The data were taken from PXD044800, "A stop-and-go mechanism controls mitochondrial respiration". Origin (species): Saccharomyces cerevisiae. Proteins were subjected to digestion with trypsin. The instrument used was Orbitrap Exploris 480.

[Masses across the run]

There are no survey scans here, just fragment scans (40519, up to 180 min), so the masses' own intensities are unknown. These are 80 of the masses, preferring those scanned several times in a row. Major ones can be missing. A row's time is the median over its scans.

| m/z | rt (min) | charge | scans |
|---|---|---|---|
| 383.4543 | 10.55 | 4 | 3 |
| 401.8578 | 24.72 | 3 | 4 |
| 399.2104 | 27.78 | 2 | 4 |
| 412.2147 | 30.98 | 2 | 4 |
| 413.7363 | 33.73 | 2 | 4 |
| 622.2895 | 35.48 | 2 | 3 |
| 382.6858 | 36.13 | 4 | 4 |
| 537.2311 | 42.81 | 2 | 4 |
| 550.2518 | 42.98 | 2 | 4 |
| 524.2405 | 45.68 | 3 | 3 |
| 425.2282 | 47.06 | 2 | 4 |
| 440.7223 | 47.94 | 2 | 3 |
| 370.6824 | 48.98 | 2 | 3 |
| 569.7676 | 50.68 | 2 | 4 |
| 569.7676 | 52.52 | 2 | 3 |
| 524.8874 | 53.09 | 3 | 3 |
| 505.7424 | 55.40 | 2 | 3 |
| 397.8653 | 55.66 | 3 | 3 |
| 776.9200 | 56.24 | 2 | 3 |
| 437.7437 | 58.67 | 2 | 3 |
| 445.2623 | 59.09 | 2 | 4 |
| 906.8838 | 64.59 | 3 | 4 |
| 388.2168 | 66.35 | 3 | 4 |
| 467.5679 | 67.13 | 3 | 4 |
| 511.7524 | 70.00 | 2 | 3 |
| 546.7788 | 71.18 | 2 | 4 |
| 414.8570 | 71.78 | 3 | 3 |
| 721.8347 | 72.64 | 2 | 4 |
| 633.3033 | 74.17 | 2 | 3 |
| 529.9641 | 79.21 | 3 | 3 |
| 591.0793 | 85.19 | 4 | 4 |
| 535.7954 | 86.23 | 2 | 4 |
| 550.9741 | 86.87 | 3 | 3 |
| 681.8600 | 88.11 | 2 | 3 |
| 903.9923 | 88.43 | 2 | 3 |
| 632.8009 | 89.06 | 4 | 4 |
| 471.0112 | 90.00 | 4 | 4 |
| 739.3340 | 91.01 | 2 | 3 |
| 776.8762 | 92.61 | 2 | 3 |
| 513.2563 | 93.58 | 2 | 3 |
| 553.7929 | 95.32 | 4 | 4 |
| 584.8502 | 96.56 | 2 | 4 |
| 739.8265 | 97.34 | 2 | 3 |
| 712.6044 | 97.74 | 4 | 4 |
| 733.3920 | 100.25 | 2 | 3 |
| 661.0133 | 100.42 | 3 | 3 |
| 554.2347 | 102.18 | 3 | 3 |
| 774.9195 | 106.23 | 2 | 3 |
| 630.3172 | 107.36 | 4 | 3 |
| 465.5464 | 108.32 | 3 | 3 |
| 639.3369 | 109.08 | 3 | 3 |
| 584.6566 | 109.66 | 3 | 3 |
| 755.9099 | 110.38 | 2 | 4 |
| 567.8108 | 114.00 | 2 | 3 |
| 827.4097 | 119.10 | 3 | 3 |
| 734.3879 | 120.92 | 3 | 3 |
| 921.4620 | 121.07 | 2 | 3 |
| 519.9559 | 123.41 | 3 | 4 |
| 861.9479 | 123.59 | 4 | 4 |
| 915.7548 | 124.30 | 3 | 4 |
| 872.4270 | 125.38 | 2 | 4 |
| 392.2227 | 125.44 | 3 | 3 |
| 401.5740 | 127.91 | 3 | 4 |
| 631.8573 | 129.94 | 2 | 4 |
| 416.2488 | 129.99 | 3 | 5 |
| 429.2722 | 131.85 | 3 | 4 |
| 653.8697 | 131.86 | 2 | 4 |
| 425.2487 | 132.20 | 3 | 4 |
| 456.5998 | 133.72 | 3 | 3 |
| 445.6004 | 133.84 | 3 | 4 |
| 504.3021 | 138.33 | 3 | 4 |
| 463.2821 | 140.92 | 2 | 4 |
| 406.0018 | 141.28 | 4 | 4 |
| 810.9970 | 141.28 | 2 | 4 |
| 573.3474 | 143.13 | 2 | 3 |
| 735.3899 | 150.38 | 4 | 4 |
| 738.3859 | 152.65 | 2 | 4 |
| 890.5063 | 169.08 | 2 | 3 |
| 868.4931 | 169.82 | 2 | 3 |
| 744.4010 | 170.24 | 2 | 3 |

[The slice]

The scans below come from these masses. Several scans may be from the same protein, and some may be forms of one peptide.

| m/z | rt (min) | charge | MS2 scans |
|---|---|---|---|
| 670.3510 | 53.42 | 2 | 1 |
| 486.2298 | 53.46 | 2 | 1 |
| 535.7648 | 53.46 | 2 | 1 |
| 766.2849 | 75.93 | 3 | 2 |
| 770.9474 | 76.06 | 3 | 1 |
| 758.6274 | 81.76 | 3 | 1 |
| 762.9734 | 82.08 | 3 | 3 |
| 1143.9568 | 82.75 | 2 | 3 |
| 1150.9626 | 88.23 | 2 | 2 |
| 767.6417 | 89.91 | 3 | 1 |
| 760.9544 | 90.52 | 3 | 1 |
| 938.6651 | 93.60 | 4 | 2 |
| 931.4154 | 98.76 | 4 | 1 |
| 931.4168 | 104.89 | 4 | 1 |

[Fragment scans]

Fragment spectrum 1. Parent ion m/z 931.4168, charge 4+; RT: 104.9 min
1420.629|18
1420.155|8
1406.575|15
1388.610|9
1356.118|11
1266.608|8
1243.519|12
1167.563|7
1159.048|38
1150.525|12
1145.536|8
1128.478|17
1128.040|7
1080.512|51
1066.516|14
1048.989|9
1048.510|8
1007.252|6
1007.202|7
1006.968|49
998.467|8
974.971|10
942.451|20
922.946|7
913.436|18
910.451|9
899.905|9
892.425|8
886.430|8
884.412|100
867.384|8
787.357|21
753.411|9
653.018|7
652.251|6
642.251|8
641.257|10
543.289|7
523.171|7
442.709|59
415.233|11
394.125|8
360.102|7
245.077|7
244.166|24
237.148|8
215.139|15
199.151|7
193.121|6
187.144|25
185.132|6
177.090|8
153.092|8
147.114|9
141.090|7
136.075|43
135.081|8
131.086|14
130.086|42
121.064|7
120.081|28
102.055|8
Fragment ions: none
Interpretation: none found

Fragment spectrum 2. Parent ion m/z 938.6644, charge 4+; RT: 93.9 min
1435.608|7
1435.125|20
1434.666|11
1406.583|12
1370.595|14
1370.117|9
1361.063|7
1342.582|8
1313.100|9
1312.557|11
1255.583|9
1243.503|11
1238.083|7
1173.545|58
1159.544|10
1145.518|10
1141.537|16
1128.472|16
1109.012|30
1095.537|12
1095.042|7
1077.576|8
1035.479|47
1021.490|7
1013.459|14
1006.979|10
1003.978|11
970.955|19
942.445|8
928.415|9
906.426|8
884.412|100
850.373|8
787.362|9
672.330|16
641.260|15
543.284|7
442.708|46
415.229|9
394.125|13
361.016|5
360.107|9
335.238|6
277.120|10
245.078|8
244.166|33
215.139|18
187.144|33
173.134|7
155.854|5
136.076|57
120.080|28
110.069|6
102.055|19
Fragment ions: [(244.17, "y(2)"), (415.23, "y(4)"), (543.28, "y(5)"), (672.33, "y(6)"), (787.36, "y(7)"), (884.41, "y(8)"), (442.71, "y(8)²⁺"), (1013.46, "y(9)"), (1128.47, "y(10)"), (1243.50, "y(11)"), (1406.58, "y(12)"), (215.14, "b(2)"), (1095.54, "b(10)"), (906.43, "b(16)²⁺"), (970.96, "b(17)²⁺"), (1035.48, "b(18)²⁺"), (1109.01, "b(19)²⁺"), (1173.55, "b(20)²⁺"), (1312.56, "b(22)²⁺"), (1370.12, "b(23)²⁺"), (187.14, "a(2)"), (245.08, "int DE"), (277.12, "int EF"), (394.13, "int YDD"), (102.06, "immonium E"), (110.07, "immonium H"), (120.08, "immonium F"), (136.08, "immonium Y")]
Interpretation: TLVGVSH[Carbamidomethyl]TNEEVRNM[Oxidation]AEEFEYDDEPDEQGNPK, probability 0.25; or TLVGVSHTNE[Carbamidomethyl]EVRNM[Oxidation]AEEFEYDDEPDEQGNPK, probability 0.05
The fragments leave the site open.
Source protein: Cytochrome c1, heme protein, mitochondrial (CYT1, P07143), if the peptide is right

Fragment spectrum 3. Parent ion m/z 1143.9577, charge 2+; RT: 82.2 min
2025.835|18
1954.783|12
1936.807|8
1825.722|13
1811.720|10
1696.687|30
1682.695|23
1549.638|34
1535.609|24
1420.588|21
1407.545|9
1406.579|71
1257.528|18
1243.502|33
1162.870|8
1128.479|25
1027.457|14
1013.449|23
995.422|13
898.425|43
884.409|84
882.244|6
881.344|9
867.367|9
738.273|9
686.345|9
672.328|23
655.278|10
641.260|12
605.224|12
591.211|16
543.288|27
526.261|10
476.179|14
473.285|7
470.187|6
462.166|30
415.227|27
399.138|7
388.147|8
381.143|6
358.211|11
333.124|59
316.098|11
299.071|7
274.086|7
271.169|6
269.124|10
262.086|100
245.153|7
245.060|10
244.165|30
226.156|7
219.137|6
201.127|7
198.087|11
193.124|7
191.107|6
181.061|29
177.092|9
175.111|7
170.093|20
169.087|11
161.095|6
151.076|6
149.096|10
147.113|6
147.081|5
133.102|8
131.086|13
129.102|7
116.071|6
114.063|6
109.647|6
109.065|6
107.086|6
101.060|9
Fragment ions: [(147.11, "y(1)"), (244.17, "y(2)"), (358.21, "y(3)"), (415.23, "y(4)"), (543.29, "y(5)"), (672.33, "y(6)"), (884.41, "y(8)"), (1013.45, "y(9)"), (1128.48, "y(10)"), (1243.50, "y(11)"), (1406.58, "y(12)"), (1549.64, "y(13)"), (1696.69, "y(14)"), (1825.72, "y(15)"), (1954.78, "y(16)"), (2025.84, "y(17)"), (262.09, "b(2)"), (333.12, "b(3)"), (462.17, "b(4)"), (591.21, "b(5)"), (738.27, "b(6)"), (881.34, "b(7)"), (129.10, "y(1)-H2O"), (226.16, "y(2)-H2O"), (526.26, "y(5)-NH3"), (1936.81, "y(16)-H2O"), (198.09, "b(2)-CH4SO"), (245.06, "b(2)-NH3"), (269.12, "b(3)-CH4SO"), (316.10, "b(3)-NH3"), (470.19, "int PDEQ")]
Interpretation: NM[Oxidation]AEEFE[Methyl]YDDEPDEQGNPK, probability 0.40; or NM[Oxidation]AE[Methyl]EFEYDDEPDEQGNPK, probability 0.20; or NM[Oxidation]AEE[Methyl]FEYDDEPDEQGNPK, probability 0.15; or NM[Oxidation]AEEFEYD[Methyl]DEPDEQGNPK, probability 0.10
The fragments leave the site open.
Source protein: Cytochrome c1, heme protein, mitochondrial (CYT1, P07143)

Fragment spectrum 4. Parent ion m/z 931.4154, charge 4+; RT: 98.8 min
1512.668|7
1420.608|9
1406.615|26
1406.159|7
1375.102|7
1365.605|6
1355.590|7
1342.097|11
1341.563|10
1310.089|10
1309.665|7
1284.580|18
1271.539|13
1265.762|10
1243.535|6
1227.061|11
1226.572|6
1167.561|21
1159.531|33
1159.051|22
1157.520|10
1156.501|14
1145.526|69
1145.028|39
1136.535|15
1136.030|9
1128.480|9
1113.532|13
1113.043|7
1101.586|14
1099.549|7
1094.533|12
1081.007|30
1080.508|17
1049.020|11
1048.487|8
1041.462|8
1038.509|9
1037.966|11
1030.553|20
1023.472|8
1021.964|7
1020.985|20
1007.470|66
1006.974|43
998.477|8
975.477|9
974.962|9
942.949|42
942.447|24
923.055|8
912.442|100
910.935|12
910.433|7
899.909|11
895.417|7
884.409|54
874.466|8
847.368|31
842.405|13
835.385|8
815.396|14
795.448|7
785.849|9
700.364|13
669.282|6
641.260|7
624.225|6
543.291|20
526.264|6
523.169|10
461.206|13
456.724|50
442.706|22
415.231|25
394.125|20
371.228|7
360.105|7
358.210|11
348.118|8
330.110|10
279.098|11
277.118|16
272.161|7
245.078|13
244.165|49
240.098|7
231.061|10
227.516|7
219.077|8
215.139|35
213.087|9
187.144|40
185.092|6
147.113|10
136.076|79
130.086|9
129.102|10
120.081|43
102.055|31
Fragment ions: none
Interpretation: none found

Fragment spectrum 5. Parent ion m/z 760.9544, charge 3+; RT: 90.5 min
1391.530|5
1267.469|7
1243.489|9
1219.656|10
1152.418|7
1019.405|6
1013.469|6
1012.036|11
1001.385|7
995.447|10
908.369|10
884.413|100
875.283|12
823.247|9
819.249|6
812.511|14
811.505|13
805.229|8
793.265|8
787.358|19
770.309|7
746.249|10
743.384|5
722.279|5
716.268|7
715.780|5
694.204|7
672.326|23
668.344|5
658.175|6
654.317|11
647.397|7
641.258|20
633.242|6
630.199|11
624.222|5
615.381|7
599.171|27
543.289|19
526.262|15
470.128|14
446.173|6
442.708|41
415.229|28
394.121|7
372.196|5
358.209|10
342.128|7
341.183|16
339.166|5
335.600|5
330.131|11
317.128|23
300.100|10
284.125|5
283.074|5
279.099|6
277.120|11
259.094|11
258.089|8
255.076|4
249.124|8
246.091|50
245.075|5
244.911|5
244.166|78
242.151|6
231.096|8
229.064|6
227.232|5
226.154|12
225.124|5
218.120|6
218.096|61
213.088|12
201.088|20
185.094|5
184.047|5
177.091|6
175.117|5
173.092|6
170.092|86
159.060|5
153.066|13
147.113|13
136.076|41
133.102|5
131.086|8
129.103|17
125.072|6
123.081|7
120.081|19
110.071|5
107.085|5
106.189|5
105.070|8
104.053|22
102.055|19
Fragment ions: none
Interpretation: none found

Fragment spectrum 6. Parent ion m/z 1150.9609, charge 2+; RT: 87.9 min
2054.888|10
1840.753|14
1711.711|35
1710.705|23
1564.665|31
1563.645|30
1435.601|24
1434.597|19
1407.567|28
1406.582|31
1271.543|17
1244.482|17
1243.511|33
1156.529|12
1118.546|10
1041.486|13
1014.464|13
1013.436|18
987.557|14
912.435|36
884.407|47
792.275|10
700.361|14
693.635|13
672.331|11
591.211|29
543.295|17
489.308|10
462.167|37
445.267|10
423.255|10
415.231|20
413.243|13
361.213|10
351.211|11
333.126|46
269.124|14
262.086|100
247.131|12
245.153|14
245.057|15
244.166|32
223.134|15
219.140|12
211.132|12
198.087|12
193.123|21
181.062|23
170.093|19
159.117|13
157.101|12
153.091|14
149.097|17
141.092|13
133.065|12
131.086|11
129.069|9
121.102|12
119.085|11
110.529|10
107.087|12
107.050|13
Fragment ions: none
Interpretation: none found

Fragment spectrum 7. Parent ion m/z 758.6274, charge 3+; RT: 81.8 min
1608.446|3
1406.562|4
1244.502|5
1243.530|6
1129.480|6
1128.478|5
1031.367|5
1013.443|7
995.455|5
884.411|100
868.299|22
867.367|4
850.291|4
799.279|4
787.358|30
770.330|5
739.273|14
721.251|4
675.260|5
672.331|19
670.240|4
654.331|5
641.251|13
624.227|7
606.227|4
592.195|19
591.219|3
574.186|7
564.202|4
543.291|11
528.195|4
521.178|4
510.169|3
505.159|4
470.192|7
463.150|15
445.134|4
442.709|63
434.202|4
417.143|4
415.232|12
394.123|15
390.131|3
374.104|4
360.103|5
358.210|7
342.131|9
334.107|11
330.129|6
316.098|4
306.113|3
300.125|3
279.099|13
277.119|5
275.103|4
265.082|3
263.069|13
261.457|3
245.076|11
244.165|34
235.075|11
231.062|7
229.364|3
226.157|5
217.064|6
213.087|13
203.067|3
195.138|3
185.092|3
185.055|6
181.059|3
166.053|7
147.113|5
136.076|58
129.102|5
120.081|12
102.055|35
Fragment ions: [(147.11, "y(1)"), (244.17, "y(2)"), (358.21, "y(3)"), (415.23, "y(4)"), (543.29, "y(5)"), (672.33, "y(6)"), (787.36, "y(7)"), (884.41, "y(8)"), (442.71, "y(8)²⁺"), (1013.44, "y(9)"), (1128.48, "y(10)"), (1243.53, "y(11)"), (1406.56, "y(12)"), (263.07, "b(2)"), (334.11, "b(3)"), (463.15, "b(4)"), (592.20, "b(5)"), (739.27, "b(6)"), (868.30, "b(7)"), (1031.37, "b(8)"), (129.10, "y(1)-H2O"), (226.16, "y(2)-H2O"), (654.33, "y(6)-H2O"), (770.33, "y(7)-NH3"), (867.37, "y(8)-NH3"), (434.20, "y(8)-NH3²⁺"), (995.46, "y(9)-H2O"), (316.10, "b(3)-H2O"), (445.13, "b(4)-H2O"), (528.20, "b(5)-CH4SO"), (574.19, "b(5)-H2O"), (675.26, "b(6)-CH4SO"), (721.25, "b(6)-H2O"), (850.29, "b(7)-H2O"), (235.08, "a(2)"), (306.11, "a(3)"), (185.09, "int PD-CO"), (203.07, "int DD-CO"), (213.09, "int PD"), (231.06, "int DD"), (245.08, "int DE"), (277.12, "int EF"), (279.10, "int YD"), (330.13, "int AEE"), (342.13, "int DEP"), (360.10, "int DDE"), (394.12, "int YDD"), (641.25, "int PDEQGN"), (102.06, "immonium E"), (120.08, "immonium F"), (136.08, "immonium Y"), (1129.48, "y(10) iso1")]
Interpretation: N[Deamidated]M[Oxidation]AEEFEYDDEPDEQGNPK, probability 0.99
Source protein: Cytochrome c1, heme protein, mitochondrial (CYT1, P07143)

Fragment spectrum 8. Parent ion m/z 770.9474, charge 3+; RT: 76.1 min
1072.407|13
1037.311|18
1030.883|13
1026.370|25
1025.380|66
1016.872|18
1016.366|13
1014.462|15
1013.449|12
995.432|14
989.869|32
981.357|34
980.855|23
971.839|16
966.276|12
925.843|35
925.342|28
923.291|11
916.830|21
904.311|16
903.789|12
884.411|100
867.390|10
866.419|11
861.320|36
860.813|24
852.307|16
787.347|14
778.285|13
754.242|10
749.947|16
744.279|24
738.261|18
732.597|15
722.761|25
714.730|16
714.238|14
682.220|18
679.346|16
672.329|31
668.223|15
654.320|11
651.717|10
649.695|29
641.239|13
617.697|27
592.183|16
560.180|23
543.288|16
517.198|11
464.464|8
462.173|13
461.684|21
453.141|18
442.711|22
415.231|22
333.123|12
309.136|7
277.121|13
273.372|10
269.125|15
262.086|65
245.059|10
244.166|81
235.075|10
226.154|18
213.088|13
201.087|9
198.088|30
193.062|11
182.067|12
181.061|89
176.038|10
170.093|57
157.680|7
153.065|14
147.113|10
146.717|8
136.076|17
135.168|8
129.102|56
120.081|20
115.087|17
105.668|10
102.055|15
Relative to scan 7, the neutral mass is about 36.96 Da heavier. The peaks in common include that scan's y(2), y(4), y(5), y(6), y(7), y(8), y(8)²⁺ and y(9).
Fragment ions: [(147.11, "y(1)"), (244.17, "y(2)"), (415.23, "y(4)"), (543.29, "y(5)"), (672.33, "y(6)"), (787.35, "y(7)"), (884.41, "y(8)"), (442.71, "y(8)²⁺"), (1013.45, "y(9)"), (641.24, "y(11)²⁺"), (722.76, "y(12)²⁺"), (860.81, "y(14)²⁺"), (925.34, "y(15)²⁺"), (989.87, "y(16)²⁺"), (1025.38, "y(17)²⁺"), (262.09, "b(2)"), (333.12, "b(3)"), (462.17, "b(4)"), (129.10, "y(1)-H2O"), (226.15, "y(2)-H2O"), (654.32, "y(6)-H2O"), (867.39, "y(8)-NH3"), (995.43, "y(9)-H2O"), (714.24, "y(12)-NH3²⁺"), (778.29, "y(13)-H2O²⁺"), (852.31, "y(14)-NH3²⁺"), (916.83, "y(15)-NH3²⁺"), (980.86, "y(16)-H2O²⁺"), (981.36, "y(16)-NH3²⁺"), (1016.37, "y(17)-H2O²⁺"), (1016.87, "y(17)-NH3²⁺"), (198.09, "b(2)-CH4SO"), (245.06, "b(2)-NH3"), (269.13, "b(3)-CH4SO"), (201.09, "int AE"), (213.09, "int PD"), (277.12, "int EF"), (102.06, "immonium E"), (120.08, "immonium F"), (136.08, "immonium Y"), (861.32, "y(14)²⁺ iso1"), (925.84, "y(15)²⁺ iso1")]
Interpretation: NM[Oxidation]AEEFEYDDEPDEQGNPK and a calcium ion in place of two protons (+37.947 Da), position not fixed by the fragments, probability 0.90
Source protein: Cytochrome c1, heme protein, mitochondrial (CYT1, P07143)

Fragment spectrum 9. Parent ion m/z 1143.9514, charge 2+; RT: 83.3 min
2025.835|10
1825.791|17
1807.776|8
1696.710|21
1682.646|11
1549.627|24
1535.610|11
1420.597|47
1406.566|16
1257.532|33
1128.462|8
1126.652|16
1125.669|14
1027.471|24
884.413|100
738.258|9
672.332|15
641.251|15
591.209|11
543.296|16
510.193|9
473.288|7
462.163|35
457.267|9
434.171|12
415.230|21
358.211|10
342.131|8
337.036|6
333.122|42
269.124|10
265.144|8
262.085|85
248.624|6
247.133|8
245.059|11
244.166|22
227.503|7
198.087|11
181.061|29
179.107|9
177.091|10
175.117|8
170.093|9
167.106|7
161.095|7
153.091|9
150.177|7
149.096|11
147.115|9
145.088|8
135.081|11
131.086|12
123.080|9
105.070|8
Compared with scan 7, the neutral mass is about 13.03 Da heavier. Recurring here: scan 7's y(1), y(2), y(3), y(4), y(5), y(6) and y(8).
Fragment ions: [(147.12, "y(1)"), (244.17, "y(2)"), (358.21, "y(3)"), (415.23, "y(4)"), (543.30, "y(5)"), (672.33, "y(6)"), (884.41, "y(8)"), (1027.47, "y(9)"), (1257.53, "y(11)"), (1420.60, "y(12)"), (1549.63, "y(13)"), (1696.71, "y(14)"), (2025.84, "y(17)"), (262.09, "b(2)"), (333.12, "b(3)"), (462.16, "b(4)"), (591.21, "b(5)"), (198.09, "b(2)-CH4SO"), (245.06, "b(2)-NH3"), (269.12, "b(3)-CH4SO"), (434.17, "a(4)"), (342.13, "int PDE"), (641.25, "int PDEQGN")]
Interpretation: NM[Oxidation]AEEFEYDDE[Methyl]PDEQGNPK, probability 0.85
Source protein: Cytochrome c1, heme protein, mitochondrial (CYT1, P07143)

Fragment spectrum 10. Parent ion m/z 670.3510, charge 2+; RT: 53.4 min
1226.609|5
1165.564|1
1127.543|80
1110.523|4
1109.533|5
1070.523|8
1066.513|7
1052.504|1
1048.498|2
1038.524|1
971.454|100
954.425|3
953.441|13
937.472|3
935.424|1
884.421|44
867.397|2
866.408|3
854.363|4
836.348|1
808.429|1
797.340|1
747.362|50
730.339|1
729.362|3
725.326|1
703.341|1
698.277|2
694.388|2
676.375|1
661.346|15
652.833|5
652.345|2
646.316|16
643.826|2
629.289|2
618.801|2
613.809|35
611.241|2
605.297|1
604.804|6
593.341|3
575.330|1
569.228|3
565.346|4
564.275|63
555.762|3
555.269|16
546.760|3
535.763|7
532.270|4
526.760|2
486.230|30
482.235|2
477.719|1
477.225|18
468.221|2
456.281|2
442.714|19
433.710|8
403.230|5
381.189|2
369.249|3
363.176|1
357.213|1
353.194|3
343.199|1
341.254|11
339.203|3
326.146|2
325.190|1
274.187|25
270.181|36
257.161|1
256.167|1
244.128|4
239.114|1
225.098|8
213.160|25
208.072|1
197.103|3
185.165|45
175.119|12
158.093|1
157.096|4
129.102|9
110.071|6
Fragment ions: [(175.12, "y(1)"), (274.19, "y(2)"), (403.23, "y(3)"), (532.27, "y(4)"), (646.32, "y(5)"), (747.36, "y(6)"), (884.42, "y(7)"), (442.71, "y(7)²⁺"), (971.45, "y(8)"), (486.23, "y(8)²⁺"), (1070.52, "y(9)"), (535.76, "y(9)²⁺"), (1127.54, "y(10)"), (564.28, "y(10)²⁺"), (1226.61, "y(11)"), (613.81, "y(11)²⁺"), (213.16, "b(2)"), (270.18, "b(3)"), (369.25, "b(4)"), (456.28, "b(5)"), (593.34, "b(6)"), (694.39, "b(7)"), (808.43, "b(8)"), (937.47, "b(9)"), (1066.51, "b(10)"), (158.09, "y(1)-NH3"), (257.16, "y(2)-NH3"), (629.29, "y(5)-NH3"), (730.34, "y(6)-NH3"), (866.41, "y(7)-H2O"), (867.40, "y(7)-NH3"), (433.71, "y(7)-H2O²⁺"), (953.44, "y(8)-H2O"), (954.43, "y(8)-NH3"), (477.23, "y(8)-H2O²⁺"), (477.72, "y(8)-NH3²⁺"), (1052.50, "y(9)-H2O"), (526.76, "y(9)-H2O²⁺"), (1109.53, "y(10)-H2O"), (1110.52, "y(10)-NH3"), (555.27, "y(10)-H2O²⁺"), (555.76, "y(10)-NH3²⁺"), (604.80, "y(11)-H2O²⁺"), (605.30, "y(11)-NH3²⁺"), (575.33, "b(6)-H2O"), (676.38, "b(7)-H2O"), (1048.50, "b(10)-H2O"), (185.17, "a(2)"), (341.25, "a(4)"), (565.35, "a(6)"), (1038.52, "a(10)"), (661.35, "precursor-H2O²⁺"), (129.10, "int VG-CO"), (157.10, "int VG"), (197.10, "int SH-CO"), (225.10, "int SH"), (239.11, "int HT"), (244.13, "int GVS"), (256.17, "int VGV"), (326.15, "int SHT"), (343.20, "int VGVS"), (381.19, "int GVSH"), (110.07, "immonium H")]
Interpretation: LVGVSHTNEEVR, probability 0.99
Source protein: Cytochrome c1, heme protein, mitochondrial (CYT1, P07143)

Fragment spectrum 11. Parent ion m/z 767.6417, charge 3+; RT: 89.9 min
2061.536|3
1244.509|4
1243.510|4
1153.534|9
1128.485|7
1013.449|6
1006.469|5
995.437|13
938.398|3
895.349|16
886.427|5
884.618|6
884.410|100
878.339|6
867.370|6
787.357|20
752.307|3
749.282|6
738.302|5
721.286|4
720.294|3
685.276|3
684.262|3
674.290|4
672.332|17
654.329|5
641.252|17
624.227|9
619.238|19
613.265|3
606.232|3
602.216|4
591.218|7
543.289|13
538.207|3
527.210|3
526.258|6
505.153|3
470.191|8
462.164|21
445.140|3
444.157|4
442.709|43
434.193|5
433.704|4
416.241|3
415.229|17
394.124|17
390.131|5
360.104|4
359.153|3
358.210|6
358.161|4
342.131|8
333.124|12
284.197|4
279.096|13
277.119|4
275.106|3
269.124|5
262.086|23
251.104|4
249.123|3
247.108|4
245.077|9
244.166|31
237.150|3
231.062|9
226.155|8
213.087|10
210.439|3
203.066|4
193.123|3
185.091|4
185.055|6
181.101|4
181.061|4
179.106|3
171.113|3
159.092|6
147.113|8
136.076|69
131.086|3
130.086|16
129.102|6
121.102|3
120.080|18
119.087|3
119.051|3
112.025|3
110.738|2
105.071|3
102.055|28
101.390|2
Relative to scan 9, the neutral mass is about 14.02 Da heavier. Recurring here: scan 9's b(3), y(1), y(2), y(3), y(4), y(5), y(6) and y(8).
Fragment ions: [(147.11, "y(1)"), (244.17, "y(2)"), (358.21, "y(3)"), (415.23, "y(4)"), (543.29, "y(5)"), (672.33, "y(6)"), (787.36, "y(7)"), (884.41, "y(8)"), (442.71, "y(8)²⁺"), (1013.45, "y(9)"), (1128.49, "y(10)"), (1243.51, "y(11)"), (262.09, "b(2)"), (333.12, "b(3)"), (619.24, "b(5)"), (895.35, "b(7)"), (129.10, "y(1)-H2O"), (130.09, "y(1)-NH3"), (226.16, "y(2)-H2O"), (526.26, "y(5)-NH3"), (654.33, "y(6)-H2O"), (433.70, "y(8)-H2O²⁺"), (434.19, "y(8)-NH3²⁺"), (995.44, "y(9)-H2O"), (269.12, "b(3)-CH4SO"), (602.22, "b(5)-NH3"), (749.28, "b(6)-NH3"), (185.09, "int PD-CO"), (203.07, "int DD-CO"), (213.09, "int PD"), (231.06, "int DD"), (245.08, "int DE"), (249.12, "int FE-CO"), (251.10, "int YD-CO"), (277.12, "int FE"), (279.10, "int YD"), (342.13, "int DEP"), (358.16, "int AE[Methyl]E[Methyl]"), (360.10, "int DDE"), (394.12, "int YDD"), (470.19, "int PDEQ"), (527.21, "int PDEQG"), (641.25, "int PDEQGN"), (102.06, "immonium E"), (120.08, "immonium F"), (136.08, "immonium Y"), (1244.51, "y(11) iso1")]
Interpretation: NM[Oxidation]AE[Methyl]E[Methyl]FEYDDEPDEQGNPK, probability 0.55; or NM[Oxidation]AEE[Methyl]FE[Methyl]YDDEPDEQGNPK, probability 0.30
The fragments leave the site open.
Source protein: Cytochrome c1, heme protein, mitochondrial (CYT1, P07143)

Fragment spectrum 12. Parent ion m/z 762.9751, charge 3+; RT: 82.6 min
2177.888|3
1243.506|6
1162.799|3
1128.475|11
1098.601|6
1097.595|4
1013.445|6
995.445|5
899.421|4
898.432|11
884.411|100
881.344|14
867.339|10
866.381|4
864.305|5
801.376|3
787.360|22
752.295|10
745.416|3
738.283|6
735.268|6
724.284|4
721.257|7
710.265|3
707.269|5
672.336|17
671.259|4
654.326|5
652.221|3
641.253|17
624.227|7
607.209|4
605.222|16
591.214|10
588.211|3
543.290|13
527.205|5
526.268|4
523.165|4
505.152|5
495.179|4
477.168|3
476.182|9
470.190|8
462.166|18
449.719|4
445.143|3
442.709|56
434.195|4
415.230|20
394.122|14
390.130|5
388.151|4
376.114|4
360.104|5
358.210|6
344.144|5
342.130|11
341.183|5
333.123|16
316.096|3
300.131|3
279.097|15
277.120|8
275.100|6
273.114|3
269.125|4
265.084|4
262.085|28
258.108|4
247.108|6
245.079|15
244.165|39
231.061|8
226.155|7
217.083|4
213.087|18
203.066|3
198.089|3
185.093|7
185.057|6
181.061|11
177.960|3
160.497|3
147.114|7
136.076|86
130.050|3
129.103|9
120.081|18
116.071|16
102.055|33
The same neutral mass as scan 9, in a different charge state. A modification may sit on another residue here, which would move the fragments between the two sites. The peaks in common include scan 9's b(4), y(1), y(2), y(3), y(4), y(5), y(6) and y(8).
Fragment ions: [(147.11, "y(1)"), (244.17, "y(2)"), (358.21, "y(3)"), (415.23, "y(4)"), (543.29, "y(5)"), (672.34, "y(6)"), (787.36, "y(7)"), (884.41, "y(8)"), (442.71, "y(8)²⁺"), (1013.45, "y(9)"), (1128.48, "y(10)"), (1243.51, "y(11)"), (262.09, "b(2)"), (333.12, "b(3)"), (462.17, "b(4)"), (605.22, "b(5)"), (752.30, "b(6)"), (881.34, "b(7)"), (129.10, "y(1)-H2O"), (226.16, "y(2)-H2O"), (341.18, "y(3)-NH3"), (526.27, "y(5)-NH3"), (654.33, "y(6)-H2O"), (434.20, "y(8)-NH3²⁺"), (995.45, "y(9)-H2O"), (198.09, "b(2)-CH4SO"), (269.13, "b(3)-CH4SO"), (316.10, "b(3)-NH3"), (445.14, "b(4)-NH3"), (735.27, "b(6)-NH3"), (864.31, "b(7)-NH3"), (185.09, "int PD-CO"), (203.07, "int DD-CO"), (213.09, "int PD"), (217.08, "int DE-CO"), (231.06, "int DD"), (245.08, "int DE"), (258.11, "int EQ"), (277.12, "int FE"), (279.10, "int YD"), (300.13, "int QGN"), (342.13, "int DEP"), (344.14, "int AEE[Methyl]"), (360.10, "int DDE"), (394.12, "int YDD"), (470.19, "int PDEQ"), (523.17, "int EYDD"), (641.25, "int PDEQGN"), (102.06, "immonium E"), (120.08, "immonium F"), (136.08, "immonium Y")]
Interpretation: NM[Oxidation]AEE[Methyl]FEYDDEPDEQGNPK, probability 0.70; or NM[Oxidation]AE[Methyl]EFEYDDEPDEQGNPK, probability 0.15; or NM[Oxidation]AEEFE[Methyl]YDDEPDEQGNPK, probability 0.05
The fragments leave the site open.
Source protein: Cytochrome c1, heme protein, mitochondrial (CYT1, P07143)

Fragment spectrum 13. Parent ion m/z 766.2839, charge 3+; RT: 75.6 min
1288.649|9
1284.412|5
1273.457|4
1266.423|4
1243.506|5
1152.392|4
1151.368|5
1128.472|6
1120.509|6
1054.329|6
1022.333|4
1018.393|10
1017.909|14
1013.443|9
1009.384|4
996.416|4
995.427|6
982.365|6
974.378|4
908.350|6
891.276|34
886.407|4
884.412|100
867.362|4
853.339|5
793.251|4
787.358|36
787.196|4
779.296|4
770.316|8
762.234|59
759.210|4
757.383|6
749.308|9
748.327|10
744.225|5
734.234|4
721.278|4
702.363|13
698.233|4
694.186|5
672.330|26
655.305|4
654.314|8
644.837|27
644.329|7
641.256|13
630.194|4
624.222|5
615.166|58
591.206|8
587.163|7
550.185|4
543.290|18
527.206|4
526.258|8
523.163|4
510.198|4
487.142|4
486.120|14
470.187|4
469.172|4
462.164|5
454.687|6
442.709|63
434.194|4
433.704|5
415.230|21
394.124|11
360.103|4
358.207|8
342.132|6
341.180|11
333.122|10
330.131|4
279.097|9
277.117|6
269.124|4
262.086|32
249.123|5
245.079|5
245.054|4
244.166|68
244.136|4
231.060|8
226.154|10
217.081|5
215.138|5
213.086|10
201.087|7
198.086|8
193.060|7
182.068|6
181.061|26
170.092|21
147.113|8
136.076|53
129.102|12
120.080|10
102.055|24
Compared with scan 9, this peptide measures about 9.94 Da heavier. The peaks in common include that scan's b(3), y(1), y(2), y(3), y(4), y(5), y(6) and y(8).
Fragment ions: [(147.11, "y(1)"), (244.17, "y(2)"), (358.21, "y(3)"), (415.23, "y(4)"), (543.29, "y(5)"), (672.33, "y(6)"), (787.36, "y(7)"), (884.41, "y(8)"), (442.71, "y(8)²⁺"), (1013.44, "y(9)"), (1128.47, "y(10)"), (1243.51, "y(11)"), (1018.39, "y(17)²⁺"), (262.09, "b(2)"), (333.12, "b(3)"), (486.12, "b(4)"), (615.17, "b(5)"), (762.23, "b(6)"), (891.28, "b(7)"), (1054.33, "b(8)"), (129.10, "y(1)-H2O"), (226.15, "y(2)-H2O"), (341.18, "y(3)-NH3"), (526.26, "y(5)-NH3"), (654.31, "y(6)-H2O"), (655.31, "y(6)-NH3"), (433.70, "y(8)-H2O²⁺"), (434.19, "y(8)-NH3²⁺"), (996.42, "y(9)-NH3"), (1009.38, "y(17)-H2O²⁺"), (198.09, "b(2)-CH4SO"), (269.12, "b(3)-CH4SO"), (698.23, "b(6)-CH4SO"), (744.23, "b(6)-H2O"), (1151.37, "b(9)-H2O"), (734.23, "a(6)"), (213.09, "int PD"), (231.06, "int DD"), (249.12, "int EF-CO"), (277.12, "int EF"), (279.10, "int YD"), (342.13, "int DEP"), (360.10, "int DDE"), (394.12, "int YDD"), (470.19, "int PDEQ"), (523.16, "int EYDD"), (527.21, "int PDEQG"), (641.26, "int PDEQGN"), (102.06, "immonium E"), (120.08, "immonium F"), (136.08, "immonium Y")]
Interpretation: NM[Oxidation]AEEFEYDDEPDEQGNPK + an aluminium ion in place of three protons (+23.958 Da) (site open), probability 0.90
Source protein: Cytochrome c1, heme protein, mitochondrial (CYT1, P07143)

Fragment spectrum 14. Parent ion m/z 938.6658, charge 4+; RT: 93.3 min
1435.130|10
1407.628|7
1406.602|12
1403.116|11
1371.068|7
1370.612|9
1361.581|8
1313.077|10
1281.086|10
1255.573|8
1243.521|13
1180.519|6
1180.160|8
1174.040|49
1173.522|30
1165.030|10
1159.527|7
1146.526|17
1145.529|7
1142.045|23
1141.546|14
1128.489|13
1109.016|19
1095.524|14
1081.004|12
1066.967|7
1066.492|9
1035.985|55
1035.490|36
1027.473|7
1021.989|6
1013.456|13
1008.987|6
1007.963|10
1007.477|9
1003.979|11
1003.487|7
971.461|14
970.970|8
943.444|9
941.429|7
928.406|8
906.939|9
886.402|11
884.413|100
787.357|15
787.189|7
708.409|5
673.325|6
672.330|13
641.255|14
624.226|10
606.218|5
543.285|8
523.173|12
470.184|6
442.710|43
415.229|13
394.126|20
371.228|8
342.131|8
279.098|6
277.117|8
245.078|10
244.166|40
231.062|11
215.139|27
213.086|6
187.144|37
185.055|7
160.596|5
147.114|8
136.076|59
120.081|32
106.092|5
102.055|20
Fragment ions: [(147.11, "y(1)"), (244.17, "y(2)"), (415.23, "y(4)"), (543.29, "y(5)"), (672.33, "y(6)"), (787.36, "y(7)"), (884.41, "y(8)"), (442.71, "y(8)²⁺"), (1013.46, "y(9)"), (1128.49, "y(10)"), (1243.52, "y(11)"), (215.14, "b(2)"), (371.23, "b(4)"), (1095.52, "b(10)"), (970.97, "b(17)²⁺"), (1035.49, "b(18)²⁺"), (1109.02, "b(19)²⁺"), (1173.52, "b(20)²⁺"), (1165.03, "b(20)-NH3²⁺"), (1361.58, "b(23)-NH3²⁺"), (187.14, "a(2)"), (213.09, "int PD"), (231.06, "int DD"), (245.08, "int DE"), (277.12, "int EF"), (279.10, "int YD"), (342.13, "int DEP"), (394.13, "int YDD"), (641.26, "int PDEQGN"), (102.06, "immonium E"), (120.08, "immonium F"), (136.08, "immonium Y"), (1035.99, "b(18)²⁺ iso1")]
Interpretation: TLVGVSH[Carbamidomethyl]TNEEVRNM[Oxidation]AEEFEYDDEPDEQGNPK, probability 0.35; or TLVGVSHTNE[Carbamidomethyl]EVRNM[Oxidation]AEEFEYDDEPDEQGNPK, probability 0.10; or TLVGVSHTNEE[Carbamidomethyl]VRNM[Oxidation]AEEFEYDDEPDEQGNPK, probability 0.10; or TLVGVSHTNEEVRNM[Oxidation]AE[Carbamidomethyl]EFEYDDEPDEQGNPK, probability 0.10
The fragments leave the site open.
Source protein: Cytochrome c1, heme protein, mitochondrial (CYT1, P07143), if the peptide is right

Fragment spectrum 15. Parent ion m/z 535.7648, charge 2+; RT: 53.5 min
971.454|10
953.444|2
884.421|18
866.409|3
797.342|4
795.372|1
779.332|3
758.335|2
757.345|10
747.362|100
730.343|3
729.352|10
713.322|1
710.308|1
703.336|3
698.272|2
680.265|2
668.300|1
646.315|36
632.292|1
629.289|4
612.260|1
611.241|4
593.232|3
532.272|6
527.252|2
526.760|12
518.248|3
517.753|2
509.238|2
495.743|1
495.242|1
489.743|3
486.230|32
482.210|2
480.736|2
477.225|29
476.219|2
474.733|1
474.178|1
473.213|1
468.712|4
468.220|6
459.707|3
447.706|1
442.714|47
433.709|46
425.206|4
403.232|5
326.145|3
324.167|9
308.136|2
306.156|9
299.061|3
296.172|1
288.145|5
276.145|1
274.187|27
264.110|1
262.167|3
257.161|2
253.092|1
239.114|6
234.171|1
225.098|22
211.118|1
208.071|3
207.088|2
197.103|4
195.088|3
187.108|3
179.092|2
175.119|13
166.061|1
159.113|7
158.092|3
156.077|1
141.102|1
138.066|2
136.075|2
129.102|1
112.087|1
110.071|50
Against scan 10, the neutral mass is about 269.17 Da lighter. Recurring here: that scan's y(3), y(4), y(5), y(6), y(7), y(7)²⁺, y(8) and y(8)²⁺. Shifted by that mass: scan 10's b(5) to 187.11 (b(2) here), b(6) to 324.17 (b(3) here), b(9) to 668.30 (b(6) here), b(10) to 797.34 (b(7) here).
Fragment ions: [(175.12, "y(1)"), (274.19, "y(2)"), (403.23, "y(3)"), (532.27, "y(4)"), (646.32, "y(5)"), (747.36, "y(6)"), (884.42, "y(7)"), (442.71, "y(7)²⁺"), (971.45, "y(8)"), (486.23, "y(8)²⁺"), (187.11, "b(2)"), (324.17, "b(3)"), (668.30, "b(6)"), (797.34, "b(7)"), (158.09, "y(1)-NH3"), (257.16, "y(2)-NH3"), (629.29, "y(5)-NH3"), (729.35, "y(6)-H2O"), (730.34, "y(6)-NH3"), (866.41, "y(7)-H2O"), (433.71, "y(7)-H2O²⁺"), (953.44, "y(8)-H2O"), (477.23, "y(8)-H2O²⁺"), (306.16, "b(3)-H2O"), (779.33, "b(7)-H2O"), (159.11, "a(2)"), (296.17, "a(3)"), (526.76, "precursor-H2O²⁺"), (527.25, "precursor-NH3²⁺"), (197.10, "int SH-CO"), (207.09, "int SH-H2O"), (211.12, "int HT-CO"), (225.10, "int SH"), (239.11, "int HT"), (308.14, "int SHT-H2O"), (326.15, "int SHT"), (110.07, "immonium H"), (112.09, "immonium R-NH3")]
Interpretation: VSHTNEEVR, probability 0.99
Source protein: Cytochrome c1, heme protein, mitochondrial (CYT1, P07143)

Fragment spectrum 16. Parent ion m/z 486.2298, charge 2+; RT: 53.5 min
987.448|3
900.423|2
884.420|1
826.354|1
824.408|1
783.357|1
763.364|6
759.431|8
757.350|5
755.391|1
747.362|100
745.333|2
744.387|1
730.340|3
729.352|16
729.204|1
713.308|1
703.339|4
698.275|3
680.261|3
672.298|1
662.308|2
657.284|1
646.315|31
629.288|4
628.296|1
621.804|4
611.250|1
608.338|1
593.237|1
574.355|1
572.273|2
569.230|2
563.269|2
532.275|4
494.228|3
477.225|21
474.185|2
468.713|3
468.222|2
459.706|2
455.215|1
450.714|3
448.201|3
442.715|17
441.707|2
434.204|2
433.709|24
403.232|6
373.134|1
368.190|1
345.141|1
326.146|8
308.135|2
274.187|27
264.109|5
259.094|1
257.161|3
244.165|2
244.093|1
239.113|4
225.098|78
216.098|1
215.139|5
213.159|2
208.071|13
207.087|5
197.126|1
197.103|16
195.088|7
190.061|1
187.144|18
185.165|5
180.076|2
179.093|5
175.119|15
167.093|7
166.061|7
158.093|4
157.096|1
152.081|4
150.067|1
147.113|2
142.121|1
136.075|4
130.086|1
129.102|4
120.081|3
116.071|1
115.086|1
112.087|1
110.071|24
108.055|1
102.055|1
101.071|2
Relative to scan 15, the neutral mass is about 99.07 Da lighter. Recurring here: scan 15's y(1), y(2), y(3), y(4), y(5), y(6), y(7) and y(7)²⁺. Shifted by that mass: scan 15's b(3) to 225.10 (b(2) here), b(6) to 569.23 (b(5) here), b(7) to 698.28 (b(6) here).
Fragment ions: [(175.12, "y(1)"), (274.19, "y(2)"), (403.23, "y(3)"), (532.28, "y(4)"), (646.32, "y(5)"), (747.36, "y(6)"), (884.42, "y(7)"), (442.72, "y(7)²⁺"), (225.10, "b(2)"), (326.15, "b(3)"), (569.23, "b(5)"), (698.28, "b(6)"), (158.09, "y(1)-NH3"), (257.16, "y(2)-NH3"), (629.29, "y(5)-NH3"), (729.35, "y(6)-H2O"), (730.34, "y(6)-NH3"), (433.71, "y(7)-H2O²⁺"), (434.20, "y(7)-NH3²⁺"), (207.09, "b(2)-H2O"), (308.14, "b(3)-H2O"), (680.26, "b(6)-H2O"), (197.10, "a(2)"), (477.23, "precursor-H2O²⁺"), (216.10, "int TN"), (239.11, "int HT"), (244.09, "int NE"), (259.09, "int EE"), (345.14, "int TNE"), (373.13, "int NEE"), (474.19, "int TNEE"), (102.06, "immonium E"), (110.07, "immonium H"), (112.09, "immonium R-NH3")]
Interpretation: SHTNEEVR, probability 0.99
Source protein: Cytochrome c1, heme protein, mitochondrial (CYT1, P07143)

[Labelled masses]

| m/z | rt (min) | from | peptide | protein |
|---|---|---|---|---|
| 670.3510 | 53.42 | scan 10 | LVGVSHTNEEVR | CYT1 |
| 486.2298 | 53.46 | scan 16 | SHTNEEVR | CYT1 |
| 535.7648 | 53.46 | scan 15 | VSHTNEEVR | CYT1 |
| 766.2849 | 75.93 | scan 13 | NM[Oxidation]AEEFEYDDEPDEQGNPK with an aluminium ion in place of three protons (+23.958 Da) (unlocalised) | CYT1 |
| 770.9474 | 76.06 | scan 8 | NM[Oxidation]AEEFEYDDEPDEQGNPK plus a calcium ion in place of two protons (+37.947 Da), site not determined | CYT1 |
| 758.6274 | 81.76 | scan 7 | N[Deamidated]M[Oxidation]AEEFEYDDEPDEQGNPK | CYT1 |
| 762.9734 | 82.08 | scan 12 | NM[Oxidation]AEE[Methyl]FEYDDEPDEQGNPK (site uncertain) | CYT1 |
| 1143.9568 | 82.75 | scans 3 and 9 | NM[Oxidation]AEEFEYDDE[Methyl]PDEQGNPK | CYT1 |
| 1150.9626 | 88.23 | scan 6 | no label | - |
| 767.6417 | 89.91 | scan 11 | NM[Oxidation]AE[Methyl]E[Methyl]FEYDDEPDEQGNPK (site uncertain) | CYT1 |
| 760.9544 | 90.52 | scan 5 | no label | - |
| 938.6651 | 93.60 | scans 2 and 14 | TLVGVSH[Carbamidomethyl]TNEEVRNM[Oxidation]AEEFEYDDEPDEQGNPK (only a guess) | CYT1, if the peptide is right |
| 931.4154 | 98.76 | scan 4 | no label | - |
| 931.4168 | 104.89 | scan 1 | no label | - |

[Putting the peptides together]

- Scans 3, 7, 8, 9, 10, 11, 12, 13, 15 and 16: 4 peptides of Cytochrome c1, heme protein, mitochondrial (CYT1, P07143). These scans cover residues 115-145 of its 309 residues. Scans 2 and 14 may belong here too.